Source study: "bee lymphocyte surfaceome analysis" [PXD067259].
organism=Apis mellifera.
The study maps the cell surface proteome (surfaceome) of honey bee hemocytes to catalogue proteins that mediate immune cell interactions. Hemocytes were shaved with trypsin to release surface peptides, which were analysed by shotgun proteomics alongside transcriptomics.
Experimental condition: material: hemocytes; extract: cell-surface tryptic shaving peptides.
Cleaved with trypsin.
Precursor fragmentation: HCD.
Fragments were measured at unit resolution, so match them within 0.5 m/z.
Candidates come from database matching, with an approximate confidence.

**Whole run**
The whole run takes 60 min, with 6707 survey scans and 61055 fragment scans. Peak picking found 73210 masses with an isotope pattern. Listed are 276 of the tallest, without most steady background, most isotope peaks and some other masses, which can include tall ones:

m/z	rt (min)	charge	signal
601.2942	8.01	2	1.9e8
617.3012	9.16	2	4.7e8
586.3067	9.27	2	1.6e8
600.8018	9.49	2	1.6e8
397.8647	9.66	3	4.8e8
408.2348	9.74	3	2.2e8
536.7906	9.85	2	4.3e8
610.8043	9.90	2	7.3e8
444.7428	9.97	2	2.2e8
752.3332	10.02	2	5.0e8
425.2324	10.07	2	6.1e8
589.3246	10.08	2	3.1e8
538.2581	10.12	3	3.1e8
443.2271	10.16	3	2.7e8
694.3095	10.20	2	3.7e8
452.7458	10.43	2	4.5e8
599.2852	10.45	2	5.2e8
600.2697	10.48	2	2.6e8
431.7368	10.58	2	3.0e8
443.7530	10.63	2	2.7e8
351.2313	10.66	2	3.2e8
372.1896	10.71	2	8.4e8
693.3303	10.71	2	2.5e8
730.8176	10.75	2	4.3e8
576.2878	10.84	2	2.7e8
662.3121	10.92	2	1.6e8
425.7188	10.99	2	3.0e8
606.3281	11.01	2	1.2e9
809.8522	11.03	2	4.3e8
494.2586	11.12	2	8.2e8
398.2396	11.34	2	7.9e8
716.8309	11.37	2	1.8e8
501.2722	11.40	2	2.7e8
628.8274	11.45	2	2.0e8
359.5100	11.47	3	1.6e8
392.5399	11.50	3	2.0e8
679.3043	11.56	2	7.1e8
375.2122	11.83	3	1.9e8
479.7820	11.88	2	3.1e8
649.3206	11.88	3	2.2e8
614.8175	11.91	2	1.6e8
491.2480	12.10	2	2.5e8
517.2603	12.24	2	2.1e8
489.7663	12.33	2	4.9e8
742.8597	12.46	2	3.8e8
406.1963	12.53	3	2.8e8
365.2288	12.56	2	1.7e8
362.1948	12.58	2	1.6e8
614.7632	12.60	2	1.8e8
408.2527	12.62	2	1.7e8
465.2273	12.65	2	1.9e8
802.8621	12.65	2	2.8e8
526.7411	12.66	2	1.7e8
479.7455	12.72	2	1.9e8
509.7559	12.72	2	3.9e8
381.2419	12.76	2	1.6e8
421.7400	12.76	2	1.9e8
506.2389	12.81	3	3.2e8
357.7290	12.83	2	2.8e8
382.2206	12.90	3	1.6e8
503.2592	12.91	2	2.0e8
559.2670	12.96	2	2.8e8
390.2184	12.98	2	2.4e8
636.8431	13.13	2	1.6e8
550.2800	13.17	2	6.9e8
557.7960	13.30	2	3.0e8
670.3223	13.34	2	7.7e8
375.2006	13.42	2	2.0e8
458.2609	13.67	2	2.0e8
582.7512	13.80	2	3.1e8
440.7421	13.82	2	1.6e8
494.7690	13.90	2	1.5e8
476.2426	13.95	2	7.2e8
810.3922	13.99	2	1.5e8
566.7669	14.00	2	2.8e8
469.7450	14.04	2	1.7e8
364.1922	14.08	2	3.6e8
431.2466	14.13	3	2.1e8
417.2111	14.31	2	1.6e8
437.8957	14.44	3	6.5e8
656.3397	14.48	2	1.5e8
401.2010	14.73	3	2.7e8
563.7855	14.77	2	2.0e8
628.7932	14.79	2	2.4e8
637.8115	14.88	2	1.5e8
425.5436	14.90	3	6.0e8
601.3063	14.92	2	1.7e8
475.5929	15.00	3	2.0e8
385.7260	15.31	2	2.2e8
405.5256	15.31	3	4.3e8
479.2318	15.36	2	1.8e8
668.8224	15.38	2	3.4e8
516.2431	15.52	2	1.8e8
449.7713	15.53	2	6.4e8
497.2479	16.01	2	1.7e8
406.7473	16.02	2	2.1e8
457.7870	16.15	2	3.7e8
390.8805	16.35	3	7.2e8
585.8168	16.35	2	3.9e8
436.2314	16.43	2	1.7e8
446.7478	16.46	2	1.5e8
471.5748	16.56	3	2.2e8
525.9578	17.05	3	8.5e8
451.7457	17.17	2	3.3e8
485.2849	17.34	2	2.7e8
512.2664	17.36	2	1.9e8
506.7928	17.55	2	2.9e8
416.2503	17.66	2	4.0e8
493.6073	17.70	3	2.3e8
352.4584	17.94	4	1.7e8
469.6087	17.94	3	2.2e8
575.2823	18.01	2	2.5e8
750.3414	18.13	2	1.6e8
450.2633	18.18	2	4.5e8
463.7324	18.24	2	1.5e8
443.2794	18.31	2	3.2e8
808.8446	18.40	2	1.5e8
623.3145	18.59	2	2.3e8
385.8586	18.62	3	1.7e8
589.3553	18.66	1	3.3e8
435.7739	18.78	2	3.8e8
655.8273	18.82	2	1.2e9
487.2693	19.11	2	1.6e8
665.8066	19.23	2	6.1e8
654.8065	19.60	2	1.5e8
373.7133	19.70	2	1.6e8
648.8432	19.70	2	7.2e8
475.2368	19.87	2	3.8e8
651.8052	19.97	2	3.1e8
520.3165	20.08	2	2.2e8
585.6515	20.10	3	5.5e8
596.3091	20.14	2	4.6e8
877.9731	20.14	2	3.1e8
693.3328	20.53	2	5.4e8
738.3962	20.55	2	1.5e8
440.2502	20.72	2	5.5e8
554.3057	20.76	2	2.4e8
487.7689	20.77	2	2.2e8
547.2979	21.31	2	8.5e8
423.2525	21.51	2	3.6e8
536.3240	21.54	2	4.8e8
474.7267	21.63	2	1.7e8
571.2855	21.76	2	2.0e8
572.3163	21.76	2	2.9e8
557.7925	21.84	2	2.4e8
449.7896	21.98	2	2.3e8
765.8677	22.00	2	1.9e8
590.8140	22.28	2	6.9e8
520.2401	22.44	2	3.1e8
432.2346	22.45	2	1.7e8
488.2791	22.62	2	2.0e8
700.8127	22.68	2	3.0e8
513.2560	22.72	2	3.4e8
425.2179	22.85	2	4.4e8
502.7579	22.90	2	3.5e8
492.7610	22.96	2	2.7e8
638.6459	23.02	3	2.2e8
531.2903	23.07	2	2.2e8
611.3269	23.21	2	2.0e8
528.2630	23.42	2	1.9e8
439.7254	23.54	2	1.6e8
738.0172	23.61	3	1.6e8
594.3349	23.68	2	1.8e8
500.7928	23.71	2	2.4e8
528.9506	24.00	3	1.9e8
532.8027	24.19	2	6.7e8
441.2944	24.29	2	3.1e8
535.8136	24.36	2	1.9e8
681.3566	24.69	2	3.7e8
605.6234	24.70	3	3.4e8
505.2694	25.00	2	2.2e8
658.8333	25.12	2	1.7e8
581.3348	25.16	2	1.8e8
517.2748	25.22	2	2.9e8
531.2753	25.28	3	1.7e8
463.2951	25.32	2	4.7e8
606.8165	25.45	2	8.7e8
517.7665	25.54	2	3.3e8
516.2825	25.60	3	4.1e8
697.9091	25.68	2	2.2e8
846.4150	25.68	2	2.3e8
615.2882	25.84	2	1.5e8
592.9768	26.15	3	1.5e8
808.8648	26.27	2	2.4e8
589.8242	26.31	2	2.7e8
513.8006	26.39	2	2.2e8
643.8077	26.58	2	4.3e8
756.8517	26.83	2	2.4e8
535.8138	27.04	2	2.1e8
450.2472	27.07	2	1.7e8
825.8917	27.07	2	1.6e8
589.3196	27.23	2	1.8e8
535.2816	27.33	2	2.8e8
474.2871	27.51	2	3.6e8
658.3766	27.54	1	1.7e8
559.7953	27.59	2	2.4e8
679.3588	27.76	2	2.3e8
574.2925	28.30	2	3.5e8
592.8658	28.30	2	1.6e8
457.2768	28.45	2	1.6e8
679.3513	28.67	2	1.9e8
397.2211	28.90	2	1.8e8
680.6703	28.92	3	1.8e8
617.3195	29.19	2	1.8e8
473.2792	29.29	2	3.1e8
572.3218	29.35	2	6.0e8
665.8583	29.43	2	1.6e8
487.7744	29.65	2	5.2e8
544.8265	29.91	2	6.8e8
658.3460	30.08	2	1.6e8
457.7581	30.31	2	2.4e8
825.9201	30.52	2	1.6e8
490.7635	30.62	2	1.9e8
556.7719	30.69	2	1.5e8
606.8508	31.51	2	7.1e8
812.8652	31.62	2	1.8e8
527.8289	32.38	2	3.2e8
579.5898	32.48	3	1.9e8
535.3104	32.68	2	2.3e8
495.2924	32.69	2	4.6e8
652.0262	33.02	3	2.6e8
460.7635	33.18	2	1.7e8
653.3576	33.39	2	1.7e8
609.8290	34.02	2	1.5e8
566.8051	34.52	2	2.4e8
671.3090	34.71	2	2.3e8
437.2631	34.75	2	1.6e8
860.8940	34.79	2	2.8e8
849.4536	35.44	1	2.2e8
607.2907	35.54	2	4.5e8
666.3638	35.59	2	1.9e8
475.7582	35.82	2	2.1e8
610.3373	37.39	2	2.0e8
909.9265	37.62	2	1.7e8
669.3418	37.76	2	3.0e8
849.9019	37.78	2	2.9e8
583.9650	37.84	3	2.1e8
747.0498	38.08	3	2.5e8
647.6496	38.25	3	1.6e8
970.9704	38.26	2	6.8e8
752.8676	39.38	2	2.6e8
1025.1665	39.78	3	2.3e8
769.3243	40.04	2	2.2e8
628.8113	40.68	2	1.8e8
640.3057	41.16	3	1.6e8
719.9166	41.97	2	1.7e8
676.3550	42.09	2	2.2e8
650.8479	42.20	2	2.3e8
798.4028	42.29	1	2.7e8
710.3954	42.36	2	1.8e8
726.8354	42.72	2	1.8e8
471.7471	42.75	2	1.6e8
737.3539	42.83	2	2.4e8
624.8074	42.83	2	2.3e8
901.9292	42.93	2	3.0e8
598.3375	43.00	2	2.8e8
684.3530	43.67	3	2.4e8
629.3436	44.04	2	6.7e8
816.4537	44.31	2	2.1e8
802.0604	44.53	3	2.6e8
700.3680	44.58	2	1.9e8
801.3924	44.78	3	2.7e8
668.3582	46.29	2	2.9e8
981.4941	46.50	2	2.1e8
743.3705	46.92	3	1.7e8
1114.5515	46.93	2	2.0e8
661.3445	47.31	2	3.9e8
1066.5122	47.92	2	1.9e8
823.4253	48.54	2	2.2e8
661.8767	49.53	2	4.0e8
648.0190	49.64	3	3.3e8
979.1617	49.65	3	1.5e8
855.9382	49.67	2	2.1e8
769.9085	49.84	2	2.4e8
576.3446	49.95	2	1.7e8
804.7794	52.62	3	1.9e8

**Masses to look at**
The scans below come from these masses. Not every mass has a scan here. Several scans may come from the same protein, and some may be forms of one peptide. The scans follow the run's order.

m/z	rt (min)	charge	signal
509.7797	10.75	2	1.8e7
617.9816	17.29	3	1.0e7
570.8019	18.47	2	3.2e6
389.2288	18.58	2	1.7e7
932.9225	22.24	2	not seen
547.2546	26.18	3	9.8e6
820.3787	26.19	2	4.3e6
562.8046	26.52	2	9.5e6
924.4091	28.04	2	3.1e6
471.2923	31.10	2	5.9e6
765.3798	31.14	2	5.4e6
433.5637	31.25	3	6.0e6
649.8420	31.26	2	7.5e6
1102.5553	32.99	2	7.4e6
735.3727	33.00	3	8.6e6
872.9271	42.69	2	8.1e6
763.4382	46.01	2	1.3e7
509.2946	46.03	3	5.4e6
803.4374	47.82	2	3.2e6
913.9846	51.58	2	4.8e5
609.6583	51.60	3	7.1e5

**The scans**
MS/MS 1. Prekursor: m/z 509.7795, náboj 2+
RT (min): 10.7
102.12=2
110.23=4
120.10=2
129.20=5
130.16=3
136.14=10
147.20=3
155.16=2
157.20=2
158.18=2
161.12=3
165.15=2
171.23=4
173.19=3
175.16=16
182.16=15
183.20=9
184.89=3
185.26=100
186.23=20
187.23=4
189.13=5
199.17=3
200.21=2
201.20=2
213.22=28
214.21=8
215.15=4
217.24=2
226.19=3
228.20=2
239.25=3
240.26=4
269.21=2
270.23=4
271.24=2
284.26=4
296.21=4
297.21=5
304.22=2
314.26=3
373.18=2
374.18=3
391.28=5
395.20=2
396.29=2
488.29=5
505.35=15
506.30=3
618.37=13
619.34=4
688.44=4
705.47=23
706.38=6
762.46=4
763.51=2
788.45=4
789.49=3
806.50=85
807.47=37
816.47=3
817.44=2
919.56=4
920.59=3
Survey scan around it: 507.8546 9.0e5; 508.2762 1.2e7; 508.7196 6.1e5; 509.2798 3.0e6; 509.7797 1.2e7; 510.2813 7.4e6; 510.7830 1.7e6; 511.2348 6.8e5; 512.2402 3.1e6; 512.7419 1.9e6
Ions assigned: 175.16 (y1) | 304.22 (y2) | 391.28 (y3) | 505.35 (y4) | 618.37 (y5) | 705.47 (y6) | 806.50 (y7) | 919.56 (y8) | 213.22 (b2) | 314.26 (b3) | 157.20 (y1-H2O) | 158.18 (y1-NH3) | 488.29 (y4-NH3) | 688.44 (y6-NH3) | 788.45 (y7-H2O) | 296.21 (b3-H2O) | 185.26 (a2) | 506.30 (y4 M+1) | 619.34 (y5 M+1) | 706.38 (y6 M+1) | 807.47 (y7 M+1) | 920.59 (y8 M+1)
Assignment: VITSINSER
How sure: 99%

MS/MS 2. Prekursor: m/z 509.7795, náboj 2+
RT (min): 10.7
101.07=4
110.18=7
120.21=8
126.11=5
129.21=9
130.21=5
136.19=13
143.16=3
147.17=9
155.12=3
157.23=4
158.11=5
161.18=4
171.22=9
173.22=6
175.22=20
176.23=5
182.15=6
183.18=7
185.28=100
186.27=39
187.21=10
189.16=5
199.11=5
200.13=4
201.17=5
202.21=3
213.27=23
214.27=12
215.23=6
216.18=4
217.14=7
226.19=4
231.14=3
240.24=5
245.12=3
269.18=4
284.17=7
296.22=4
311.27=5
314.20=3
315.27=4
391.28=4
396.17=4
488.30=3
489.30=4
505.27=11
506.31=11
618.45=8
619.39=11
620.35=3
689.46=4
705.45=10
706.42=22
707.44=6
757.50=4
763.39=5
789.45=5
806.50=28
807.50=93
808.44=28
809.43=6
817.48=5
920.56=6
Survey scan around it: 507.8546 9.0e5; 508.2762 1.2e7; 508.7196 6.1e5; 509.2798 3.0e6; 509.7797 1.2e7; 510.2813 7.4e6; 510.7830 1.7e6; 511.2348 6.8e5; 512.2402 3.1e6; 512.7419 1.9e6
Same precursor as scan 1 and at about the same time. The peaks in common include scan 1's b2, b3, y1, y3, y4, y5, y6 and y7.
Ions assigned: 175.22 (y1) | 391.28 (y3) | 505.27 (y4) | 618.45 (y5) | 705.45 (y6) | 806.50 (y7) | 213.27 (b2) | 314.20 (b3) | 157.23 (y1-H2O) | 488.30 (y4-NH3) | 789.45 (y7-NH3) | 296.22 (b3-H2O) | 185.28 (a2)
Assignment: VITSINSER
How sure: 99%

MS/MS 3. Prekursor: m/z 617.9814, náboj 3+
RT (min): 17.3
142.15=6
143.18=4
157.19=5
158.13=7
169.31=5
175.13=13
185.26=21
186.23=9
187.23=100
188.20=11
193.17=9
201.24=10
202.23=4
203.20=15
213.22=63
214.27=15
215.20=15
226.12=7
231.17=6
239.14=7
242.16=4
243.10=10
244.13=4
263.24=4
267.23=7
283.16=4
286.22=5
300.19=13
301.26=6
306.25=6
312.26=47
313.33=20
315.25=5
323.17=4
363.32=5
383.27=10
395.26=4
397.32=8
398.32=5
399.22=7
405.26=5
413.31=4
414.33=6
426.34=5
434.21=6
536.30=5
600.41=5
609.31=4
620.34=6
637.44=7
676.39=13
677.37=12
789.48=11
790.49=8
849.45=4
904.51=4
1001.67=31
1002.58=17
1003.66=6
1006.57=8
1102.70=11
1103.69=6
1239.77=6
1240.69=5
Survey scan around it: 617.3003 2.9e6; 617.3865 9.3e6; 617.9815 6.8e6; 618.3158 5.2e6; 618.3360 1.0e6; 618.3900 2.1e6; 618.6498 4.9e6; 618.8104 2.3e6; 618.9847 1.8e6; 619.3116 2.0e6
Ions assigned: 175.13 (y1) | 363.32 (y3) | 434.21 (y4) | 676.39 (y7) | 789.48 (y8) | 395.26 (y8 2+) | 904.51 (y9) | 1001.67 (y10) | 1102.70 (y11) | 1239.77 (y12) | 620.34 (y12 2+) | 215.20 (b2) | 426.34 (b8 2+) | 157.19 (y1-H2O) | 158.13 (y1-NH3) | 312.26 (b3-NH3) | 187.23 (a2) | 1002.58 (y10 M+1) | 1103.69 (y11 M+1) | 1240.69 (y12 M+1)
Assignment: TINQGVHTPDLGGQATSR
How sure: 99%

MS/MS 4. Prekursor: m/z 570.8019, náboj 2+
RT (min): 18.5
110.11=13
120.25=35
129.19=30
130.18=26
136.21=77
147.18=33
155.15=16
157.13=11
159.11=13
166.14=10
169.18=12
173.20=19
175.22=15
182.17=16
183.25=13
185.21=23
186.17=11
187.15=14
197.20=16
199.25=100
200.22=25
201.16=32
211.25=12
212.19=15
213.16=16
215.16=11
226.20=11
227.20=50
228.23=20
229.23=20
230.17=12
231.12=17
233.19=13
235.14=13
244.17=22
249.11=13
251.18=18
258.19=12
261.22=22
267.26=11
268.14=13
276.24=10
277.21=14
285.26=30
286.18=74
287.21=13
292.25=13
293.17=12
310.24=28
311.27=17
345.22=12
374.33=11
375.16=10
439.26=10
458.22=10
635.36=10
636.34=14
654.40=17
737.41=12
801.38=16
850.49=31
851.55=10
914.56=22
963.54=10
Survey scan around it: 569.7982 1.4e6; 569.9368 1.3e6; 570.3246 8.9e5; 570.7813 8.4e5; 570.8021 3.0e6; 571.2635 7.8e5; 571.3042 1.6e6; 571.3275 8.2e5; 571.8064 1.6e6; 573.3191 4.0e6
Ions assigned: 147.18 (y1) | 310.24 (y2) | 439.26 (y3) | 654.40 (y5) | 801.38 (y6) | 914.56 (y7) | 227.20 (b2) | 129.19 (y1-H2O) | 292.25 (y2-H2O) | 636.34 (y5-H2O) | 199.25 (a2) | 136.21 (immonium Y)
Assignment: ILLM(ox)NTEYK
How sure: 99%

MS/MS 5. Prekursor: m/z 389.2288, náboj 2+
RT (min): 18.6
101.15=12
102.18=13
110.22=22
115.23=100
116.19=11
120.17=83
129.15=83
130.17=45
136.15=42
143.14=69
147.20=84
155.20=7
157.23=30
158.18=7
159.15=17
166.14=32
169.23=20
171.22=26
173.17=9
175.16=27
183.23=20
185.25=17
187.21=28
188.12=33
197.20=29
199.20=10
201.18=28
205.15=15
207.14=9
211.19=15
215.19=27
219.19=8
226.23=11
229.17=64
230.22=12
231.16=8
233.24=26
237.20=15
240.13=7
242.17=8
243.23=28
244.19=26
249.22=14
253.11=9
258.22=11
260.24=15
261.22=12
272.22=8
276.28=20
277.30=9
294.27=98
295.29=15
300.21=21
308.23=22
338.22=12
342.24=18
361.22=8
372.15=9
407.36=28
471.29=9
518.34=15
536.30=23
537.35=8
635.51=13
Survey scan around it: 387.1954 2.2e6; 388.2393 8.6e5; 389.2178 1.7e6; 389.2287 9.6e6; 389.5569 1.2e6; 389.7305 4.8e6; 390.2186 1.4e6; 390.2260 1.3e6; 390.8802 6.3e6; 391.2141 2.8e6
Ions assigned: 147.20 (y1) | 294.27 (y2) | 407.36 (y3) | 536.30 (y4) | 635.51 (y5) | 143.14 (b2) | 242.17 (b3) | 129.15 (y1-H2O) | 276.28 (y2-H2O) | 518.34 (y4-H2O) | 115.23 (a2) | 120.17 (immonium F) | 537.35 (y4 M+1)
Assignment: AAVEIFK
How sure: 85%

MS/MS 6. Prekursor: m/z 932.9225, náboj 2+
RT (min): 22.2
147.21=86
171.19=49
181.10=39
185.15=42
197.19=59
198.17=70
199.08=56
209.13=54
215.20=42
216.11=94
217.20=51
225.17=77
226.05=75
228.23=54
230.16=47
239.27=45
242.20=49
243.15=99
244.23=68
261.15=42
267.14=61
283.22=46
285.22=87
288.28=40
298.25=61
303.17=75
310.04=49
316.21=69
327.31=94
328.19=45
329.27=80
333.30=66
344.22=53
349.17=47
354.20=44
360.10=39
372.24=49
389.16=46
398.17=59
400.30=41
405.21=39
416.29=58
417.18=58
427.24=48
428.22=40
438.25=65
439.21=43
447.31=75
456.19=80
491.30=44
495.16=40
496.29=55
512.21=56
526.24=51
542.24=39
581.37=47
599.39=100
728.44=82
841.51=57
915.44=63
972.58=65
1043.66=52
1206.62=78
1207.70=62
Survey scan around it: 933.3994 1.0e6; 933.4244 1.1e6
Ions assigned: 147.21 (y1) | 333.30 (y3) | 599.39 (y5) | 728.44 (y6) | 841.51 (y7) | 972.58 (y8) | 1043.66 (y9) | 1206.62 (y10) | 243.15 (b2) | 344.22 (b3) | 228.23 (y2-H2O) | 225.17 (b2-H2O) | 215.20 (a2) | 316.21 (a3) | 1207.70 (y10 M+1)
Assignment: QNTEGEYAMLEHESVK
How sure: 99%

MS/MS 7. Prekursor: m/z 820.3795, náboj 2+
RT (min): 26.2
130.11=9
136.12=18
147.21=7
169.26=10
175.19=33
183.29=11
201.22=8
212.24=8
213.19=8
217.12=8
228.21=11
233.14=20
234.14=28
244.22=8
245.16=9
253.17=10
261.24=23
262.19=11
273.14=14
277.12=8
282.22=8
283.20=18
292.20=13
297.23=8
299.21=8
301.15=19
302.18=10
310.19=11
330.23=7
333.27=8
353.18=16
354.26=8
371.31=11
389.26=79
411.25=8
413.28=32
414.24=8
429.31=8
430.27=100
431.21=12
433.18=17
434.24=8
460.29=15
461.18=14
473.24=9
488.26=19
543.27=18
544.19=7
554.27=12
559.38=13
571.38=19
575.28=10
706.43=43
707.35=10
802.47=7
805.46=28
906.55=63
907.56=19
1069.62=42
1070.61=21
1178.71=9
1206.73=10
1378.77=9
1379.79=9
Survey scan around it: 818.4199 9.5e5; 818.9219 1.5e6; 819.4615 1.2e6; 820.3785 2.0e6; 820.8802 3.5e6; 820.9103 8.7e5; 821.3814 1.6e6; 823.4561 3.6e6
Ions assigned: 175.19 (y1) | 333.27 (y3) | 430.27 (y4) | 559.38 (y5) | 706.43 (y6) | 805.46 (y7) | 906.55 (y8) | 1069.62 (y9) | 1206.73 (y10) | 1378.77 (y12) | 262.19 (b2) | 434.24 (b4) | 571.38 (b5) | 413.28 (y4-NH3) | 244.22 (b2-H2O) | 245.16 (b2-NH3) | 301.15 (b3-H2O) | 554.27 (b5-NH3) | 234.14 (a2) | 543.27 (a5) | 136.12 (immonium Y) | 414.24 (y4-NH3 M+1) | 431.21 (y4 M+1) | 707.35 (y6 M+1) | 907.56 (y8 M+1) | 1070.61 (y9 M+1) | 1379.79 (y12 M+1)
Assignment: NFGDHYTVFEPGTR
How sure: 99%

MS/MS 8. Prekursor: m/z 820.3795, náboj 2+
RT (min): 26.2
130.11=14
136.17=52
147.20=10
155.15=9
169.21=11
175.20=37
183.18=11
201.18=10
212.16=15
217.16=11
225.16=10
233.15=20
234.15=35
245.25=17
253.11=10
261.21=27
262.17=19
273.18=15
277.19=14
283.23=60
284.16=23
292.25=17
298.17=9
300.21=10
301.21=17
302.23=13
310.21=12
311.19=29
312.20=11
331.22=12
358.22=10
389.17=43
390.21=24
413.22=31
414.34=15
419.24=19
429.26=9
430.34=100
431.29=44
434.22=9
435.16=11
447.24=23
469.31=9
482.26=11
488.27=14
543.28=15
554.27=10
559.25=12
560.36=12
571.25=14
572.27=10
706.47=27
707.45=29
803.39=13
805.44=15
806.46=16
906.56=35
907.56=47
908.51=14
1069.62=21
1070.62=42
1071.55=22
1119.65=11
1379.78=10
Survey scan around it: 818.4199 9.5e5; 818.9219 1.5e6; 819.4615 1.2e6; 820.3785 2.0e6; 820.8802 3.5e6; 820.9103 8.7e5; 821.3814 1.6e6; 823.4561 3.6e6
The same precursor as scan 7 and at about the same time. Shared peaks include scan 7's b5, y1, y4, y5, y6, y7, y8 and y9.
Ions assigned: 175.20 (y1) | 430.34 (y4) | 559.25 (y5) | 706.47 (y6) | 805.44 (y7) | 906.56 (y8) | 1069.62 (y9) | 262.17 (b2) | 434.22 (b4) | 571.25 (b5) | 245.25 (b2-NH3) | 301.21 (b3-H2O) | 554.27 (b5-NH3) | 234.15 (a2) | 543.28 (a5) | 136.17 (immonium Y)
Assignment: NFGDHYTVFEPGTR
How sure: 99%

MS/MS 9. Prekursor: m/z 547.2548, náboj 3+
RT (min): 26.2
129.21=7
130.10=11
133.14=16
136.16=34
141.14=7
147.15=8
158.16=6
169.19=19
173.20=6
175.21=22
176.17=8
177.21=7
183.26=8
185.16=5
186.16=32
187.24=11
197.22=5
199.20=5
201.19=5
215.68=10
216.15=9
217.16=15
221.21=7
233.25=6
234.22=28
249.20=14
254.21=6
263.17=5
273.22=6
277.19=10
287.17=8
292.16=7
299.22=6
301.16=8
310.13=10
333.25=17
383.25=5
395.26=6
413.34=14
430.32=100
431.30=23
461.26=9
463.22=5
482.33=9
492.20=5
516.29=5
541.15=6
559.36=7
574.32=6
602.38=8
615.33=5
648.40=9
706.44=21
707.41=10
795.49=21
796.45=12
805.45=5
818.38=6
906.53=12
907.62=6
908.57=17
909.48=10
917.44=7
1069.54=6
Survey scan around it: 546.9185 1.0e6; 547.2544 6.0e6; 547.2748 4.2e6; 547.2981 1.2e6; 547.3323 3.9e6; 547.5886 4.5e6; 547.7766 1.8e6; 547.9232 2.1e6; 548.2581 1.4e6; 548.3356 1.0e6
The same neutral mass as scan 7, in a different charge state and at about the same time. The peaks in common include that scan's y1, y3, y4, y5, y6, y7, y8 and y9.
Ions assigned: 175.21 (y1) | 333.25 (y3) | 430.32 (y4) | 215.68 (y4 2+) | 559.36 (y5) | 706.44 (y6) | 805.45 (y7) | 906.53 (y8) | 1069.54 (y9) | 158.16 (y1-NH3) | 413.34 (y4-NH3) | 301.16 (b3-H2O) | 818.38 (b7-NH3) | 917.44 (b8-NH3) | 234.22 (a2) | 136.16 (immonium Y) | 431.30 (y4 M+1) | 707.41 (y6 M+1) | 907.62 (y8 M+1)
Assignment: NFGDHYTVFEPGTR
How sure: 99%

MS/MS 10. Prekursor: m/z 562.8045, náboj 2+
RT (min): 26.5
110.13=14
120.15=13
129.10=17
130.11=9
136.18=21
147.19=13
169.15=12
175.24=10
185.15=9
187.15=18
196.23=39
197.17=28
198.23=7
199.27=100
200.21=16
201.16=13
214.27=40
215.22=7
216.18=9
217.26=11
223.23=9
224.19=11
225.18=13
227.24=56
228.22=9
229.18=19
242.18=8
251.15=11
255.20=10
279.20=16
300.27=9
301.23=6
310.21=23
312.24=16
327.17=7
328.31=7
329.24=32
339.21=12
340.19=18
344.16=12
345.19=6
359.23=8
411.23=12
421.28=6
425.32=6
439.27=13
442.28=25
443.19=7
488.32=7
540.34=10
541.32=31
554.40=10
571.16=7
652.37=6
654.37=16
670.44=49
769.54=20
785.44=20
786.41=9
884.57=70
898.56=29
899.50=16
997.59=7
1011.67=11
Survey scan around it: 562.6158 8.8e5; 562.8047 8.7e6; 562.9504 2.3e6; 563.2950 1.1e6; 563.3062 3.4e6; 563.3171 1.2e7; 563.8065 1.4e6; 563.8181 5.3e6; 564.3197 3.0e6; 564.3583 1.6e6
Compared with scan 4, the neutral mass is about 15.99 Da lighter. Recurring here: scan 4's b2, y1, y2, y3 and y5. Shifted by that mass: scan 4's y6 to 785.44, y7 to 898.56.
Ions assigned: 147.19 (y1) | 310.21 (y2) | 439.27 (y3) | 540.34 (y4) | 654.37 (y5) | 785.44 (y6) | 898.56 (y7) | 1011.67 (y8) | 227.24 (b2) | 340.19 (b3) | 129.10 (y1-H2O) | 421.28 (y3-H2O) | 199.27 (a2) | 312.24 (a3) | 136.18 (immonium Y) | 786.41 (y6 M+1) | 899.50 (y7 M+1)
Assignment: ILLMNTEYK
How sure: 99%

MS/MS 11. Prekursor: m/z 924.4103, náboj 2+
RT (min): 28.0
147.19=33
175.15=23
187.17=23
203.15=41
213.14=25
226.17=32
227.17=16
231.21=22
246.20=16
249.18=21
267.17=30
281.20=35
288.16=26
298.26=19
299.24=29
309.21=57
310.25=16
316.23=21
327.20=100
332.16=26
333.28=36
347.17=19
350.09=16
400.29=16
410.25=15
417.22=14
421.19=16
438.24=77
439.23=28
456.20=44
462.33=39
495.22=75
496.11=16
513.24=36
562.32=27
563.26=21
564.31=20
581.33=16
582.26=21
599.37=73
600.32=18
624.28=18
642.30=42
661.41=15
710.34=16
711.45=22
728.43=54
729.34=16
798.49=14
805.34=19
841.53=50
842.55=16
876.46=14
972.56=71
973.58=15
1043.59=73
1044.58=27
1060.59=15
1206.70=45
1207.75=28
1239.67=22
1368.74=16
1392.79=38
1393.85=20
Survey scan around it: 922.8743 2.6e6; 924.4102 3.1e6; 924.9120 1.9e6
Compared with scan 6, the neutral mass is about 17.02 Da lighter. Shared peaks include scan 6's y1, y3, y5, y6, y7, y8, y9 and y10. Moved by the same mass: that scan's b2 to 226.17, b3 to 327.20.
Ions assigned: 147.19 (y1) | 246.20 (y2) | 333.28 (y3) | 462.33 (y4) | 599.37 (y5) | 728.43 (y6) | 841.53 (y7) | 972.56 (y8) | 1043.59 (y9) | 1206.70 (y10) | 1392.79 (y12) | 226.17 (b2) | 327.20 (b3) | 456.20 (b4) | 513.24 (b5) | 642.30 (b6) | 805.34 (b7) | 876.46 (b8) | 316.23 (y3-NH3) | 581.33 (y5-H2O) | 582.26 (y5-NH3) | 710.34 (y6-H2O) | 711.45 (y6-NH3) | 309.21 (b3-H2O) | 438.24 (b4-H2O) | 495.22 (b5-H2O) | 624.28 (b6-H2O) | 299.24 (a3) | 496.11 (b5-H2O M+1) | 600.32 (y5 M+1) | 729.34 (y6 M+1) | 842.55 (y7 M+1) | 973.58 (y8 M+1) | 1044.58 (y9 M+1) | 1207.75 (y10 M+1) | 1393.85 (y12 M+1)
Assignment: (pyro)-QNTEGEYAMLEHESVK
How sure: 99%

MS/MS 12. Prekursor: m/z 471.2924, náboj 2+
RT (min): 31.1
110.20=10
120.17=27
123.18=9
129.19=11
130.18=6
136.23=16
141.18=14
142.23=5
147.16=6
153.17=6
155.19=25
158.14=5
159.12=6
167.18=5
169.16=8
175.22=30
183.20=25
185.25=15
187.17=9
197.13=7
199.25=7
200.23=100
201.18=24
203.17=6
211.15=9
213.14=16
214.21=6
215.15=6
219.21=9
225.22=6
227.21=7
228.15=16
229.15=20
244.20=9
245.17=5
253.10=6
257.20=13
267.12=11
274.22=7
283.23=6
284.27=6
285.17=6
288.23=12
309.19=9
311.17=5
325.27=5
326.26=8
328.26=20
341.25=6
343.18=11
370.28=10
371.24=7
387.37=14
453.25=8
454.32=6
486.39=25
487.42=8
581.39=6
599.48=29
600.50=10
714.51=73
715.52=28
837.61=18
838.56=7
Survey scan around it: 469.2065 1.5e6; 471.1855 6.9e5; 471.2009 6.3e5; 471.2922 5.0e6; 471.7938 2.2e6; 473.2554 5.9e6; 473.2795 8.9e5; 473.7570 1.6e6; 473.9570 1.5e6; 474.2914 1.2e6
Ions assigned: 175.22 (y1) | 274.22 (y2) | 387.37 (y3) | 486.39 (y4) | 599.48 (y5) | 714.51 (y6) | 228.15 (b2) | 343.18 (b3) | 158.14 (y1-NH3) | 257.20 (y2-NH3) | 370.28 (y3-NH3) | 211.15 (b2-NH3) | 325.27 (b3-H2O) | 326.26 (b3-NH3) | 200.23 (a2) | 487.42 (y4 M+1) | 600.50 (y5 M+1) | 715.52 (y6 M+1)
Assignment: NIDIVIVR
How sure: 99%

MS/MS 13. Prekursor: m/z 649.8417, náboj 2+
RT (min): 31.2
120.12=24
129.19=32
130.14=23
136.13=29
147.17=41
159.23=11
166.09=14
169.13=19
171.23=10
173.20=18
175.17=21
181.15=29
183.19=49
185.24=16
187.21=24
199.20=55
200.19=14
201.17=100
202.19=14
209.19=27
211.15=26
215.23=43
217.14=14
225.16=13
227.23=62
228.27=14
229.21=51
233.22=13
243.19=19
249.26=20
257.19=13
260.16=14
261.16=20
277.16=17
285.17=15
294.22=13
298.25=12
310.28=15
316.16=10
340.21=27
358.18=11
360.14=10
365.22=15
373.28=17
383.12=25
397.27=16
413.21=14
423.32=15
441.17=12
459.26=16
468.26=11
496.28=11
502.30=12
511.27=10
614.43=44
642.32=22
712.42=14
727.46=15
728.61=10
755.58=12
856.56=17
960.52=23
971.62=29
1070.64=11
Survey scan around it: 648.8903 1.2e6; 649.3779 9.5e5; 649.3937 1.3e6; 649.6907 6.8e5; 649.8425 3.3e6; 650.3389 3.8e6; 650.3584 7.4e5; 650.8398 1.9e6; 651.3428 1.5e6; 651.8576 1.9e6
Ions assigned: 147.17 (y1) | 260.16 (y2) | 397.27 (y3) | 511.27 (y4) | 642.32 (y5) | 755.58 (y6) | 856.56 (y7) | 971.62 (y8) | 1070.64 (y9) | 229.21 (b2) | 129.19 (y1-H2O) | 243.19 (y2-NH3) | 211.15 (b2-H2O) | 310.28 (b3-H2O) | 201.17 (a2)
Assignment: EVVDTIMNHIK
How sure: 99%

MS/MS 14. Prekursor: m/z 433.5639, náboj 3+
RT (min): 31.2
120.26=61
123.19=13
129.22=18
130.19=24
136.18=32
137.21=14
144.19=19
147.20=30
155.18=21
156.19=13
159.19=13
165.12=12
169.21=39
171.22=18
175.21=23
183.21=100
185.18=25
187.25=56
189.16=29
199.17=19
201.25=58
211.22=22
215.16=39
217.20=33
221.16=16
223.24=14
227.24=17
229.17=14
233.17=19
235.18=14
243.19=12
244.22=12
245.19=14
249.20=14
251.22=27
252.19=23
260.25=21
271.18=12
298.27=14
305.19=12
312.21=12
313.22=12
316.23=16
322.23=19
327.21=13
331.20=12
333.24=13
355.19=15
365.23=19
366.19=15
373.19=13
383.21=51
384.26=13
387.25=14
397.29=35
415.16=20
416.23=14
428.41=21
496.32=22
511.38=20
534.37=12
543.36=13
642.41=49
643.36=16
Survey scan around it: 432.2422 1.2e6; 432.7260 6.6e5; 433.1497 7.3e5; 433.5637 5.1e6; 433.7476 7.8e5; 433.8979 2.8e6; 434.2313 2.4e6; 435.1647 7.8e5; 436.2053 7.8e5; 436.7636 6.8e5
The same neutral mass as scan 13, in a different charge state and at about the same time. Recurring here: that scan's b2, y1, y2, y3, y4 and y5.
Ions assigned: 147.20 (y1) | 260.25 (y2) | 397.29 (y3) | 511.38 (y4) | 642.41 (y5) | 215.16 (y5 3+) | 229.17 (b2) | 130.19 (y1-NH3) | 243.19 (y2-NH3) | 201.25 (a2) | 643.36 (y5 M+1)
Assignment: EVVDTIMNHIK
How sure: 99%

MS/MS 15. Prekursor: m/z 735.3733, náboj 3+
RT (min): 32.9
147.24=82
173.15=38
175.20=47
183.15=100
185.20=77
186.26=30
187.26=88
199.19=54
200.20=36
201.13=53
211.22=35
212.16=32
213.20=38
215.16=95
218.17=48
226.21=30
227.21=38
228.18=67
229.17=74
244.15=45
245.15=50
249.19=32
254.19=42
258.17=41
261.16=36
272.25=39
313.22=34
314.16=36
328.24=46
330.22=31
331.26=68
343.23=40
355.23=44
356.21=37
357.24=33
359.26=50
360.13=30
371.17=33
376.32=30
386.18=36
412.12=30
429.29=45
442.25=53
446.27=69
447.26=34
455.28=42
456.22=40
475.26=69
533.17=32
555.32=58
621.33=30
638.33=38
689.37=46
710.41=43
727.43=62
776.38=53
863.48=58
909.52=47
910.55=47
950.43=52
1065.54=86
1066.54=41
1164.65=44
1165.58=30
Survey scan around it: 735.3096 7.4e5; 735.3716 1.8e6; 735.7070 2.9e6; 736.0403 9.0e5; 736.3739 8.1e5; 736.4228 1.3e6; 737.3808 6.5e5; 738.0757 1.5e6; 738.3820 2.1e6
Ions assigned: 147.24 (y1) | 218.17 (y2) | 331.26 (y3) | 446.27 (y4) | 689.37 (y6) | 776.38 (y7) | 863.48 (y8) | 950.43 (y9) | 1065.54 (y10) | 533.17 (y10 2+) | 1164.65 (y11) | 228.18 (b2) | 555.32 (b5) | 727.43 (b7) | 313.22 (y3-H2O) | 314.16 (a3) | 1066.54 (y10 M+1) | 1165.58 (y11 M+1)
Assignment: LNNNVTAVTLVDSSSNEDIAK
How sure: 99%

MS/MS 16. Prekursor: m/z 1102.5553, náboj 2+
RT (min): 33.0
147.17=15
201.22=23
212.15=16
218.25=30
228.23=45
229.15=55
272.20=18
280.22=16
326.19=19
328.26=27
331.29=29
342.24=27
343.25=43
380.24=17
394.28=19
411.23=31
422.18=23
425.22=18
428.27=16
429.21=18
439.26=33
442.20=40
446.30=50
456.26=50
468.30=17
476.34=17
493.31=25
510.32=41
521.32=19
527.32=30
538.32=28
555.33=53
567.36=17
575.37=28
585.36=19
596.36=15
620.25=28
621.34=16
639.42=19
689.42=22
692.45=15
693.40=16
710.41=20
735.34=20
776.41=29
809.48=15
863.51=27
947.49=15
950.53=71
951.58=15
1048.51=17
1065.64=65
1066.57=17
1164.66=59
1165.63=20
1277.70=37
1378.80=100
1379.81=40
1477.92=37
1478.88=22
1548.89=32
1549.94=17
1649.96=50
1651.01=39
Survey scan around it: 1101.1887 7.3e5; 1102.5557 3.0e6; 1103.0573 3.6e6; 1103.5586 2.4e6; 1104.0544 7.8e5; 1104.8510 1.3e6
Same neutral mass as scan 15, in a different charge state and at about the same time. The peaks in common include that scan's y3, y4, y6, y7, y8, y9, y10 and y11.
Ions assigned: 147.17 (y1) | 218.25 (y2) | 331.29 (y3) | 446.30 (y4) | 575.37 (y5) | 689.42 (y6) | 776.41 (y7) | 863.51 (y8) | 950.53 (y9) | 1065.64 (y10) | 1164.66 (y11) | 1277.70 (y12) | 1378.80 (y13) | 1477.92 (y14) | 1548.89 (y15) | 1649.96 (y16) | 228.23 (b2) | 342.24 (b3) | 456.26 (b4) | 555.33 (b5) | 201.22 (y2-NH3) | 1048.51 (y10-NH3) | 439.26 (b4-NH3) | 538.32 (b5-NH3) | 639.42 (b6-NH3) | 710.41 (b7-NH3) | 809.48 (b8-NH3) | 428.27 (a4) | 527.32 (a5) | 951.58 (y9 M+1) | 1066.57 (y10 M+1) | 1165.63 (y11 M+1) | 1379.81 (y13 M+1) | 1478.88 (y14 M+1) | 1549.94 (y15 M+1) | 1651.01 (y16 M+1)
Assignment: LNNNVTAVTLVDSSSNEDIAK
How sure: 99%

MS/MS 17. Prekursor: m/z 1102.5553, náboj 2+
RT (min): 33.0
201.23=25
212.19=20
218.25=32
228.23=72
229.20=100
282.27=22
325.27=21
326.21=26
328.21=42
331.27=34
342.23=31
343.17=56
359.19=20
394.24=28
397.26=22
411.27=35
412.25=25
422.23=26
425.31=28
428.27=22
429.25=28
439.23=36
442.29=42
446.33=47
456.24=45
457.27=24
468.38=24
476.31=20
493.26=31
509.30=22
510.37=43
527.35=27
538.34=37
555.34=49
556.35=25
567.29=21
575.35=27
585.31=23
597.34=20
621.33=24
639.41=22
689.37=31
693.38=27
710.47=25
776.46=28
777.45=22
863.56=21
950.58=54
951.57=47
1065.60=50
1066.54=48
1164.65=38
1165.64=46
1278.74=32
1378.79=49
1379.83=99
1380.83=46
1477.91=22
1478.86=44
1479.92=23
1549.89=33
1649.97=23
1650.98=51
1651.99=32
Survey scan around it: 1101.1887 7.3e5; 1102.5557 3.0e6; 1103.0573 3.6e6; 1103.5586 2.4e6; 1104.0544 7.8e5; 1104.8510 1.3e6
The same precursor as scan 16 and at about the same time. Recurring here: that scan's y7, y8, y9, y10, y11, y13, y14 and y16.
Ions assigned: 218.25 (y2) | 331.27 (y3) | 446.33 (y4) | 575.35 (y5) | 689.37 (y6) | 776.46 (y7) | 863.56 (y8) | 950.58 (y9) | 1065.60 (y10) | 1164.65 (y11) | 1378.79 (y13) | 1477.91 (y14) | 1649.97 (y16) | 228.23 (b2) | 342.23 (b3) | 456.24 (b4) | 555.34 (b5) | 201.23 (y2-NH3) | 429.25 (y4-NH3) | 325.27 (b3-NH3) | 439.23 (b4-NH3) | 538.34 (b5-NH3) | 639.41 (b6-NH3) | 710.47 (b7-NH3) | 428.27 (a4) | 527.35 (a5)
Assignment: LNNNVTAVTLVDSSSNEDIAK
How sure: 99%

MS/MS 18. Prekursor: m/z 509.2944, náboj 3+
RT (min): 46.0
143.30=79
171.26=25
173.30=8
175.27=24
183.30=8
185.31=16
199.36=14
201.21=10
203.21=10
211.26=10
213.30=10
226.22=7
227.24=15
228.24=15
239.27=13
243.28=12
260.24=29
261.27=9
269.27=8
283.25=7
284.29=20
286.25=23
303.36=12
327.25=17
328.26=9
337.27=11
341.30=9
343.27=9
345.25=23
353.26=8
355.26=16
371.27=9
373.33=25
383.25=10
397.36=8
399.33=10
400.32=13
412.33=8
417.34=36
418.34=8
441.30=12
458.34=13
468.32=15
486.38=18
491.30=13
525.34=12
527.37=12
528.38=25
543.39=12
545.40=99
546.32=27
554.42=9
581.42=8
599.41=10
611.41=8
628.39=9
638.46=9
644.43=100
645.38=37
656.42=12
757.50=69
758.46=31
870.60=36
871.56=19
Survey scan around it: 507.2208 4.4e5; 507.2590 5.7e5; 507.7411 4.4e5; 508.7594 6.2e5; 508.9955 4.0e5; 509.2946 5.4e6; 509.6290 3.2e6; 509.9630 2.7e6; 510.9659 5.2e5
Ions assigned: 175.27 (y1) | 303.36 (y2) | 417.34 (y3) | 545.40 (y4) | 644.43 (y5) | 757.50 (y6) | 870.60 (y7) | 171.26 (b2) | 284.29 (b3) | 371.27 (b4) | 486.38 (b5) | 543.39 (b6) | 656.42 (b7) | 286.25 (y2-NH3) | 399.33 (y3-H2O) | 400.32 (y3-NH3) | 527.37 (y4-H2O) | 528.38 (y4-NH3) | 353.26 (b4-H2O) | 468.32 (b5-H2O) | 525.34 (b6-H2O) | 638.46 (b7-H2O) | 143.30 (a2) | 458.34 (a5) | 418.34 (y3 M+1) | 546.32 (y4 M+1) | 645.38 (y5 M+1) | 758.46 (y6 M+1) | 871.56 (y7 M+1)
Assignment: GLISDGLLLVQNQR
How sure: 99%

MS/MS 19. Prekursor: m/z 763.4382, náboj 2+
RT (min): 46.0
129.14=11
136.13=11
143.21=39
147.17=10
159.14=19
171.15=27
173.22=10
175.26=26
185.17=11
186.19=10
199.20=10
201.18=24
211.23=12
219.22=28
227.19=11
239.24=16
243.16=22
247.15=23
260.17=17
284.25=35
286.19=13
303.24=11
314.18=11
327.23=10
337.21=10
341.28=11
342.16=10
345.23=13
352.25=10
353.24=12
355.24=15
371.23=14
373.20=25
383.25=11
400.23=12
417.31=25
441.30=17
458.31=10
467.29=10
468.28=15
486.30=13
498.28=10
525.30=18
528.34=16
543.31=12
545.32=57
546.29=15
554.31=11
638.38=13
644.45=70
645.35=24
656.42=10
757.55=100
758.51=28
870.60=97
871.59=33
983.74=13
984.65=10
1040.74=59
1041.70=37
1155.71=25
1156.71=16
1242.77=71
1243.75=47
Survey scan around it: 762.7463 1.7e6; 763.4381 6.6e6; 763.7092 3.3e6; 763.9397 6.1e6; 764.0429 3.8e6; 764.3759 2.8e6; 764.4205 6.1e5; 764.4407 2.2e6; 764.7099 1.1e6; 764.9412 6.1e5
The same neutral mass as scan 18, at another charge and at about the same time. Shared peaks include scan 18's b7, y1, y2, y3, y4, y5, y6 and y7.
Ions assigned: 175.26 (y1) | 303.24 (y2) | 417.31 (y3) | 545.32 (y4) | 644.45 (y5) | 757.55 (y6) | 870.60 (y7) | 983.74 (y8) | 1040.74 (y9) | 1155.71 (y10) | 1242.77 (y11) | 171.15 (b2) | 284.25 (b3) | 371.23 (b4) | 486.30 (b5) | 543.31 (b6) | 656.42 (b7) | 286.19 (y2-NH3) | 400.23 (y3-NH3) | 528.34 (y4-NH3) | 353.24 (b4-H2O) | 468.28 (b5-H2O) | 525.30 (b6-H2O) | 638.38 (b7-H2O) | 143.21 (a2) | 458.31 (a5) | 546.29 (y4 M+1) | 645.35 (y5 M+1) | 758.51 (y6 M+1) | 871.59 (y7 M+1) | 984.65 (y8 M+1) | 1041.70 (y9 M+1) | 1156.71 (y10 M+1) | 1243.75 (y11 M+1)
Assignment: GLISDGLLLVQNQR
How sure: 99%

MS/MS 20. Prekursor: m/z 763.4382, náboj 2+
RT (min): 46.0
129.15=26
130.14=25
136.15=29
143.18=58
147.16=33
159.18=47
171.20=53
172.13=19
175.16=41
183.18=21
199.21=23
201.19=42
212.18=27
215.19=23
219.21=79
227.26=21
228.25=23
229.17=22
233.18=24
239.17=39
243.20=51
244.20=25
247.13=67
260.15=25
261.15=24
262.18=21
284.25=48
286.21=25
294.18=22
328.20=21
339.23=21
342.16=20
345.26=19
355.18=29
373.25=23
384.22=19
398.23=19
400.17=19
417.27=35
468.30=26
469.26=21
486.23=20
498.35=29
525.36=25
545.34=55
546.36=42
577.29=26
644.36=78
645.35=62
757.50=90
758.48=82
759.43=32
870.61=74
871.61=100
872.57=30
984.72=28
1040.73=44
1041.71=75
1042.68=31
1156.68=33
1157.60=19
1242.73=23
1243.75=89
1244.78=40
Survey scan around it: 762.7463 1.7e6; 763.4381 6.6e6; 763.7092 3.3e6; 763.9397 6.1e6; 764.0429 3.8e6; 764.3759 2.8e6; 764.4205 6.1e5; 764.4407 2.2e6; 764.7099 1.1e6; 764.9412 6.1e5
The same precursor as scan 19 and at about the same time. Recurring here: scan 19's y1, y3, y4, y5, y6, y7, y9 and y11.
Ions assigned: 175.16 (y1) | 417.27 (y3) | 545.34 (y4) | 644.36 (y5) | 757.50 (y6) | 870.61 (y7) | 1040.73 (y9) | 1242.73 (y11) | 171.20 (b2) | 284.25 (b3) | 486.23 (b5) | 286.21 (y2-NH3) | 400.17 (y3-NH3) | 468.30 (b5-H2O) | 525.36 (b6-H2O) | 143.18 (a2)
Assignment: GLISDGLLLVQNQR
How sure: 99%

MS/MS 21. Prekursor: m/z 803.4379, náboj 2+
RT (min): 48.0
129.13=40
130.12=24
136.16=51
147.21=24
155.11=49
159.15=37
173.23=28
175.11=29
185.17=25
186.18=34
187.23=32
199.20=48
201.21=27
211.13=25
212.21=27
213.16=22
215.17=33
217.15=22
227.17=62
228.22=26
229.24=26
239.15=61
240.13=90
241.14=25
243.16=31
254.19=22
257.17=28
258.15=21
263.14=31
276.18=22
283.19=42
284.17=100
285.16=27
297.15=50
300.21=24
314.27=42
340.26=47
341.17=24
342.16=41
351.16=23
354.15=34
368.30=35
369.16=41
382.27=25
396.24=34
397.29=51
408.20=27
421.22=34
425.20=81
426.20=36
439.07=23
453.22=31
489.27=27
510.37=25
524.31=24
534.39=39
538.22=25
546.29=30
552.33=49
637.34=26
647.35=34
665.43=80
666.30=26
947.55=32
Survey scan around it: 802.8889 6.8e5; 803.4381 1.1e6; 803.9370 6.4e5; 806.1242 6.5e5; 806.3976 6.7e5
Ions assigned: 263.14 (y2) | 489.27 (y4) | 546.29 (y5) | 239.15 (b2) | 439.07 (b4) | 552.33 (b5) | 665.43 (b6) | 947.55 (b10) | 421.22 (b4-H2O) | 534.39 (b5-H2O) | 647.35 (b6-H2O) | 211.13 (a2) | 524.31 (a5) | 637.34 (a6) | 666.30 (b6 M+1)
Assignment: HTVTLLPGAGIGPELM
How sure: 99%

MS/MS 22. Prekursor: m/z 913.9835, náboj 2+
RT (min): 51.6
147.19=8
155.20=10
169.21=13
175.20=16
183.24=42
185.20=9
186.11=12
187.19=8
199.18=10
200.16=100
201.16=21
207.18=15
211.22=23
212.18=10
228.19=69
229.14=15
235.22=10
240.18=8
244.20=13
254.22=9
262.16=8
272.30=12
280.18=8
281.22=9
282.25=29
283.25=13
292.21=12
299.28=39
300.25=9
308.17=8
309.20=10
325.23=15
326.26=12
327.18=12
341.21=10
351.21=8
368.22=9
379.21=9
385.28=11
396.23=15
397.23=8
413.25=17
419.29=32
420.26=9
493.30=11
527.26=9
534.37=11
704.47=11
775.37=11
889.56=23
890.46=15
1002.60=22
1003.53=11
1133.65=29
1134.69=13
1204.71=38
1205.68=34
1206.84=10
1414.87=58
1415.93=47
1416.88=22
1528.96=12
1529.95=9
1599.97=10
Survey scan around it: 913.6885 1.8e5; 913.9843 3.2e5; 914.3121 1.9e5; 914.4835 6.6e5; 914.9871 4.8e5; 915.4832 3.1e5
Ions assigned: 175.20 (y1) | 419.29 (y3) | 534.37 (y4) | 704.47 (y6) | 775.37 (y7) | 889.56 (y8) | 1002.60 (y9) | 1133.65 (y10) | 1204.71 (y11) | 1414.87 (y13) | 1528.96 (y14) | 1599.97 (y15) | 228.19 (b2) | 299.28 (b3) | 413.25 (b4) | 211.22 (b2-NH3) | 281.22 (b3-H2O) | 282.25 (b3-NH3) | 396.23 (b4-NH3) | 493.30 (b5-NH3) | 200.16 (a2) | 385.28 (a4) | 420.26 (y3 M+1) | 890.46 (y8 M+1) | 1003.53 (y9 M+1) | 1134.69 (y10 M+1) | 1205.68 (y11 M+1) | 1415.93 (y13 M+1) | 1529.95 (y14 M+1)
Assignment: NIANPIAMLNAAVDMLR
How sure: 99%

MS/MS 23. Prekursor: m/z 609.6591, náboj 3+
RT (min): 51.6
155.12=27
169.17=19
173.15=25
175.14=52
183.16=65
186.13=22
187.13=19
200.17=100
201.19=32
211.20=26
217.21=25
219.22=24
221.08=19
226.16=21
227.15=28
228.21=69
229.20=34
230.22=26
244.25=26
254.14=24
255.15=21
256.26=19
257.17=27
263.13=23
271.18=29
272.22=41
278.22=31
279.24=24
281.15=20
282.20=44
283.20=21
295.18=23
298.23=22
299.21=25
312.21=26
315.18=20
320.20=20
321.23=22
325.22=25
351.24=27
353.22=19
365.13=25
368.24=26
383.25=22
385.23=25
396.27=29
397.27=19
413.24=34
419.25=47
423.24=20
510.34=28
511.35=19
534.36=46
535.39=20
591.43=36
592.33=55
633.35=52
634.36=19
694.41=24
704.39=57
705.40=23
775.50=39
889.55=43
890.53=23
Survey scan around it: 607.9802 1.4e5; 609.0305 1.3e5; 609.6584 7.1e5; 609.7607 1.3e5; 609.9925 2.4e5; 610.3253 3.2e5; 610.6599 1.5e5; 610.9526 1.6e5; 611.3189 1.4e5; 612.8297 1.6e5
Same neutral mass as scan 22, in a different charge state and at about the same time. Shared peaks include scan 22's b2, b3, y1, y3, y4, y6, y7 and y8.
Ions assigned: 175.14 (y1) | 419.25 (y3) | 534.36 (y4) | 633.35 (y5) | 704.39 (y6) | 775.50 (y7) | 889.55 (y8) | 228.21 (b2) | 299.21 (b3) | 510.34 (b5) | 694.41 (b7) | 211.20 (b2-NH3) | 282.20 (b3-NH3) | 396.27 (b4-NH3) | 200.17 (a2) | 385.23 (a4) | 271.18 (a3 or y2-NH3) | 413.24 (b4 or b8 2+) | 535.39 (y4 M+1) | 634.36 (y5 M+1) | 705.40 (y6 M+1) | 890.53 (y8 M+1)
Assignment: NIANPIAMLNAAVDMLR
How sure: 99%

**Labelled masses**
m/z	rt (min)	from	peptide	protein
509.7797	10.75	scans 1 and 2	VITSINSER	Isocitrate dehydrogenase [NAD] subunit gamma, mitochondrial (A0A7M7R6P0)
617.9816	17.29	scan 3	TINQGVHTPDLGGQATSR	Isocitrate dehydrogenase [NAD] subunit gamma, mitochondrial (A0A7M7R6P0)
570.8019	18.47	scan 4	ILLM(ox)NTEYK	Staphylococcal nuclease domain-containing protein 1 (A0A7M7R8D2)
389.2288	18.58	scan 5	AAVEIFK	Staphylococcal nuclease domain-containing protein 1 (A0A7M7R8D2)
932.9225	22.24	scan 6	QNTEGEYAMLEHESVK	Isocitrate dehydrogenase [NAD] subunit gamma, mitochondrial (A0A7M7R6P0)
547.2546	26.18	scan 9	NFGDHYTVFEPGTR	Isocitrate dehydrogenase [NAD] subunit gamma, mitochondrial (A0A7M7R6P0)
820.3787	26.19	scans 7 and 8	NFGDHYTVFEPGTR	Isocitrate dehydrogenase [NAD] subunit gamma, mitochondrial (A0A7M7R6P0)
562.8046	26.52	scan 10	ILLMNTEYK	Staphylococcal nuclease domain-containing protein 1 (A0A7M7R8D2)
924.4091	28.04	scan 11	(pyro)-QNTEGEYAMLEHESVK	Isocitrate dehydrogenase [NAD] subunit gamma, mitochondrial (A0A7M7R6P0)
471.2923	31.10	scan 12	NIDIVIVR	Isocitrate dehydrogenase [NAD] subunit gamma, mitochondrial (A0A7M7R6P0)
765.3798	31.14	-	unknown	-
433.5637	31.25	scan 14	EVVDTIMNHIK	Isocitrate dehydrogenase [NAD] subunit gamma, mitochondrial (A0A7M7R6P0)
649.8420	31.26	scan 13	EVVDTIMNHIK	Isocitrate dehydrogenase [NAD] subunit gamma, mitochondrial (A0A7M7R6P0)
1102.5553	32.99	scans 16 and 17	LNNNVTAVTLVDSSSNEDIAK	Staphylococcal nuclease domain-containing protein 1 (A0A7M7R8D2)
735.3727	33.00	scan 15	LNNNVTAVTLVDSSSNEDIAK	Staphylococcal nuclease domain-containing protein 1 (A0A7M7R8D2)
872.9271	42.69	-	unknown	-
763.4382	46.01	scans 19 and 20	GLISDGLLLVQNQR	Staphylococcal nuclease domain-containing protein 1 (A0A7M7R8D2)
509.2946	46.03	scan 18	GLISDGLLLVQNQR	Staphylococcal nuclease domain-containing protein 1 (A0A7M7R8D2)
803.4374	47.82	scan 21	HTVTLLPGAGIGPELM	Isocitrate dehydrogenase [NAD] subunit gamma, mitochondrial (A0A7M7R6P0)
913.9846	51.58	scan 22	NIANPIAMLNAAVDMLR	Isocitrate dehydrogenase [NAD] subunit gamma, mitochondrial (A0A7M7R6P0)
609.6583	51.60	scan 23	NIANPIAMLNAAVDMLR	Isocitrate dehydrogenase [NAD] subunit gamma, mitochondrial (A0A7M7R6P0)

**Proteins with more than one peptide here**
- Scans 1, 2, 3, 6, 7, 8, 9, 11, 12, 13, 14, 21, 22 and 23: 8 peptides of Isocitrate dehydrogenase [NAD] subunit gamma, mitochondrial (410396, A0A7M7R6P0). These scans cover residues 52-67, 157-180, 188-196, 295-308, 318-334 and 352-380 of its 384 residues.
- Scans 4, 5, 10, 15, 16, 17, 18, 19 and 20: 4 peptides of Staphylococcal nuclease domain-containing protein 1 (LOC552259, A0A7M7R8D2). These scans cover residues 795-801 and 808-851 of its 892 residues.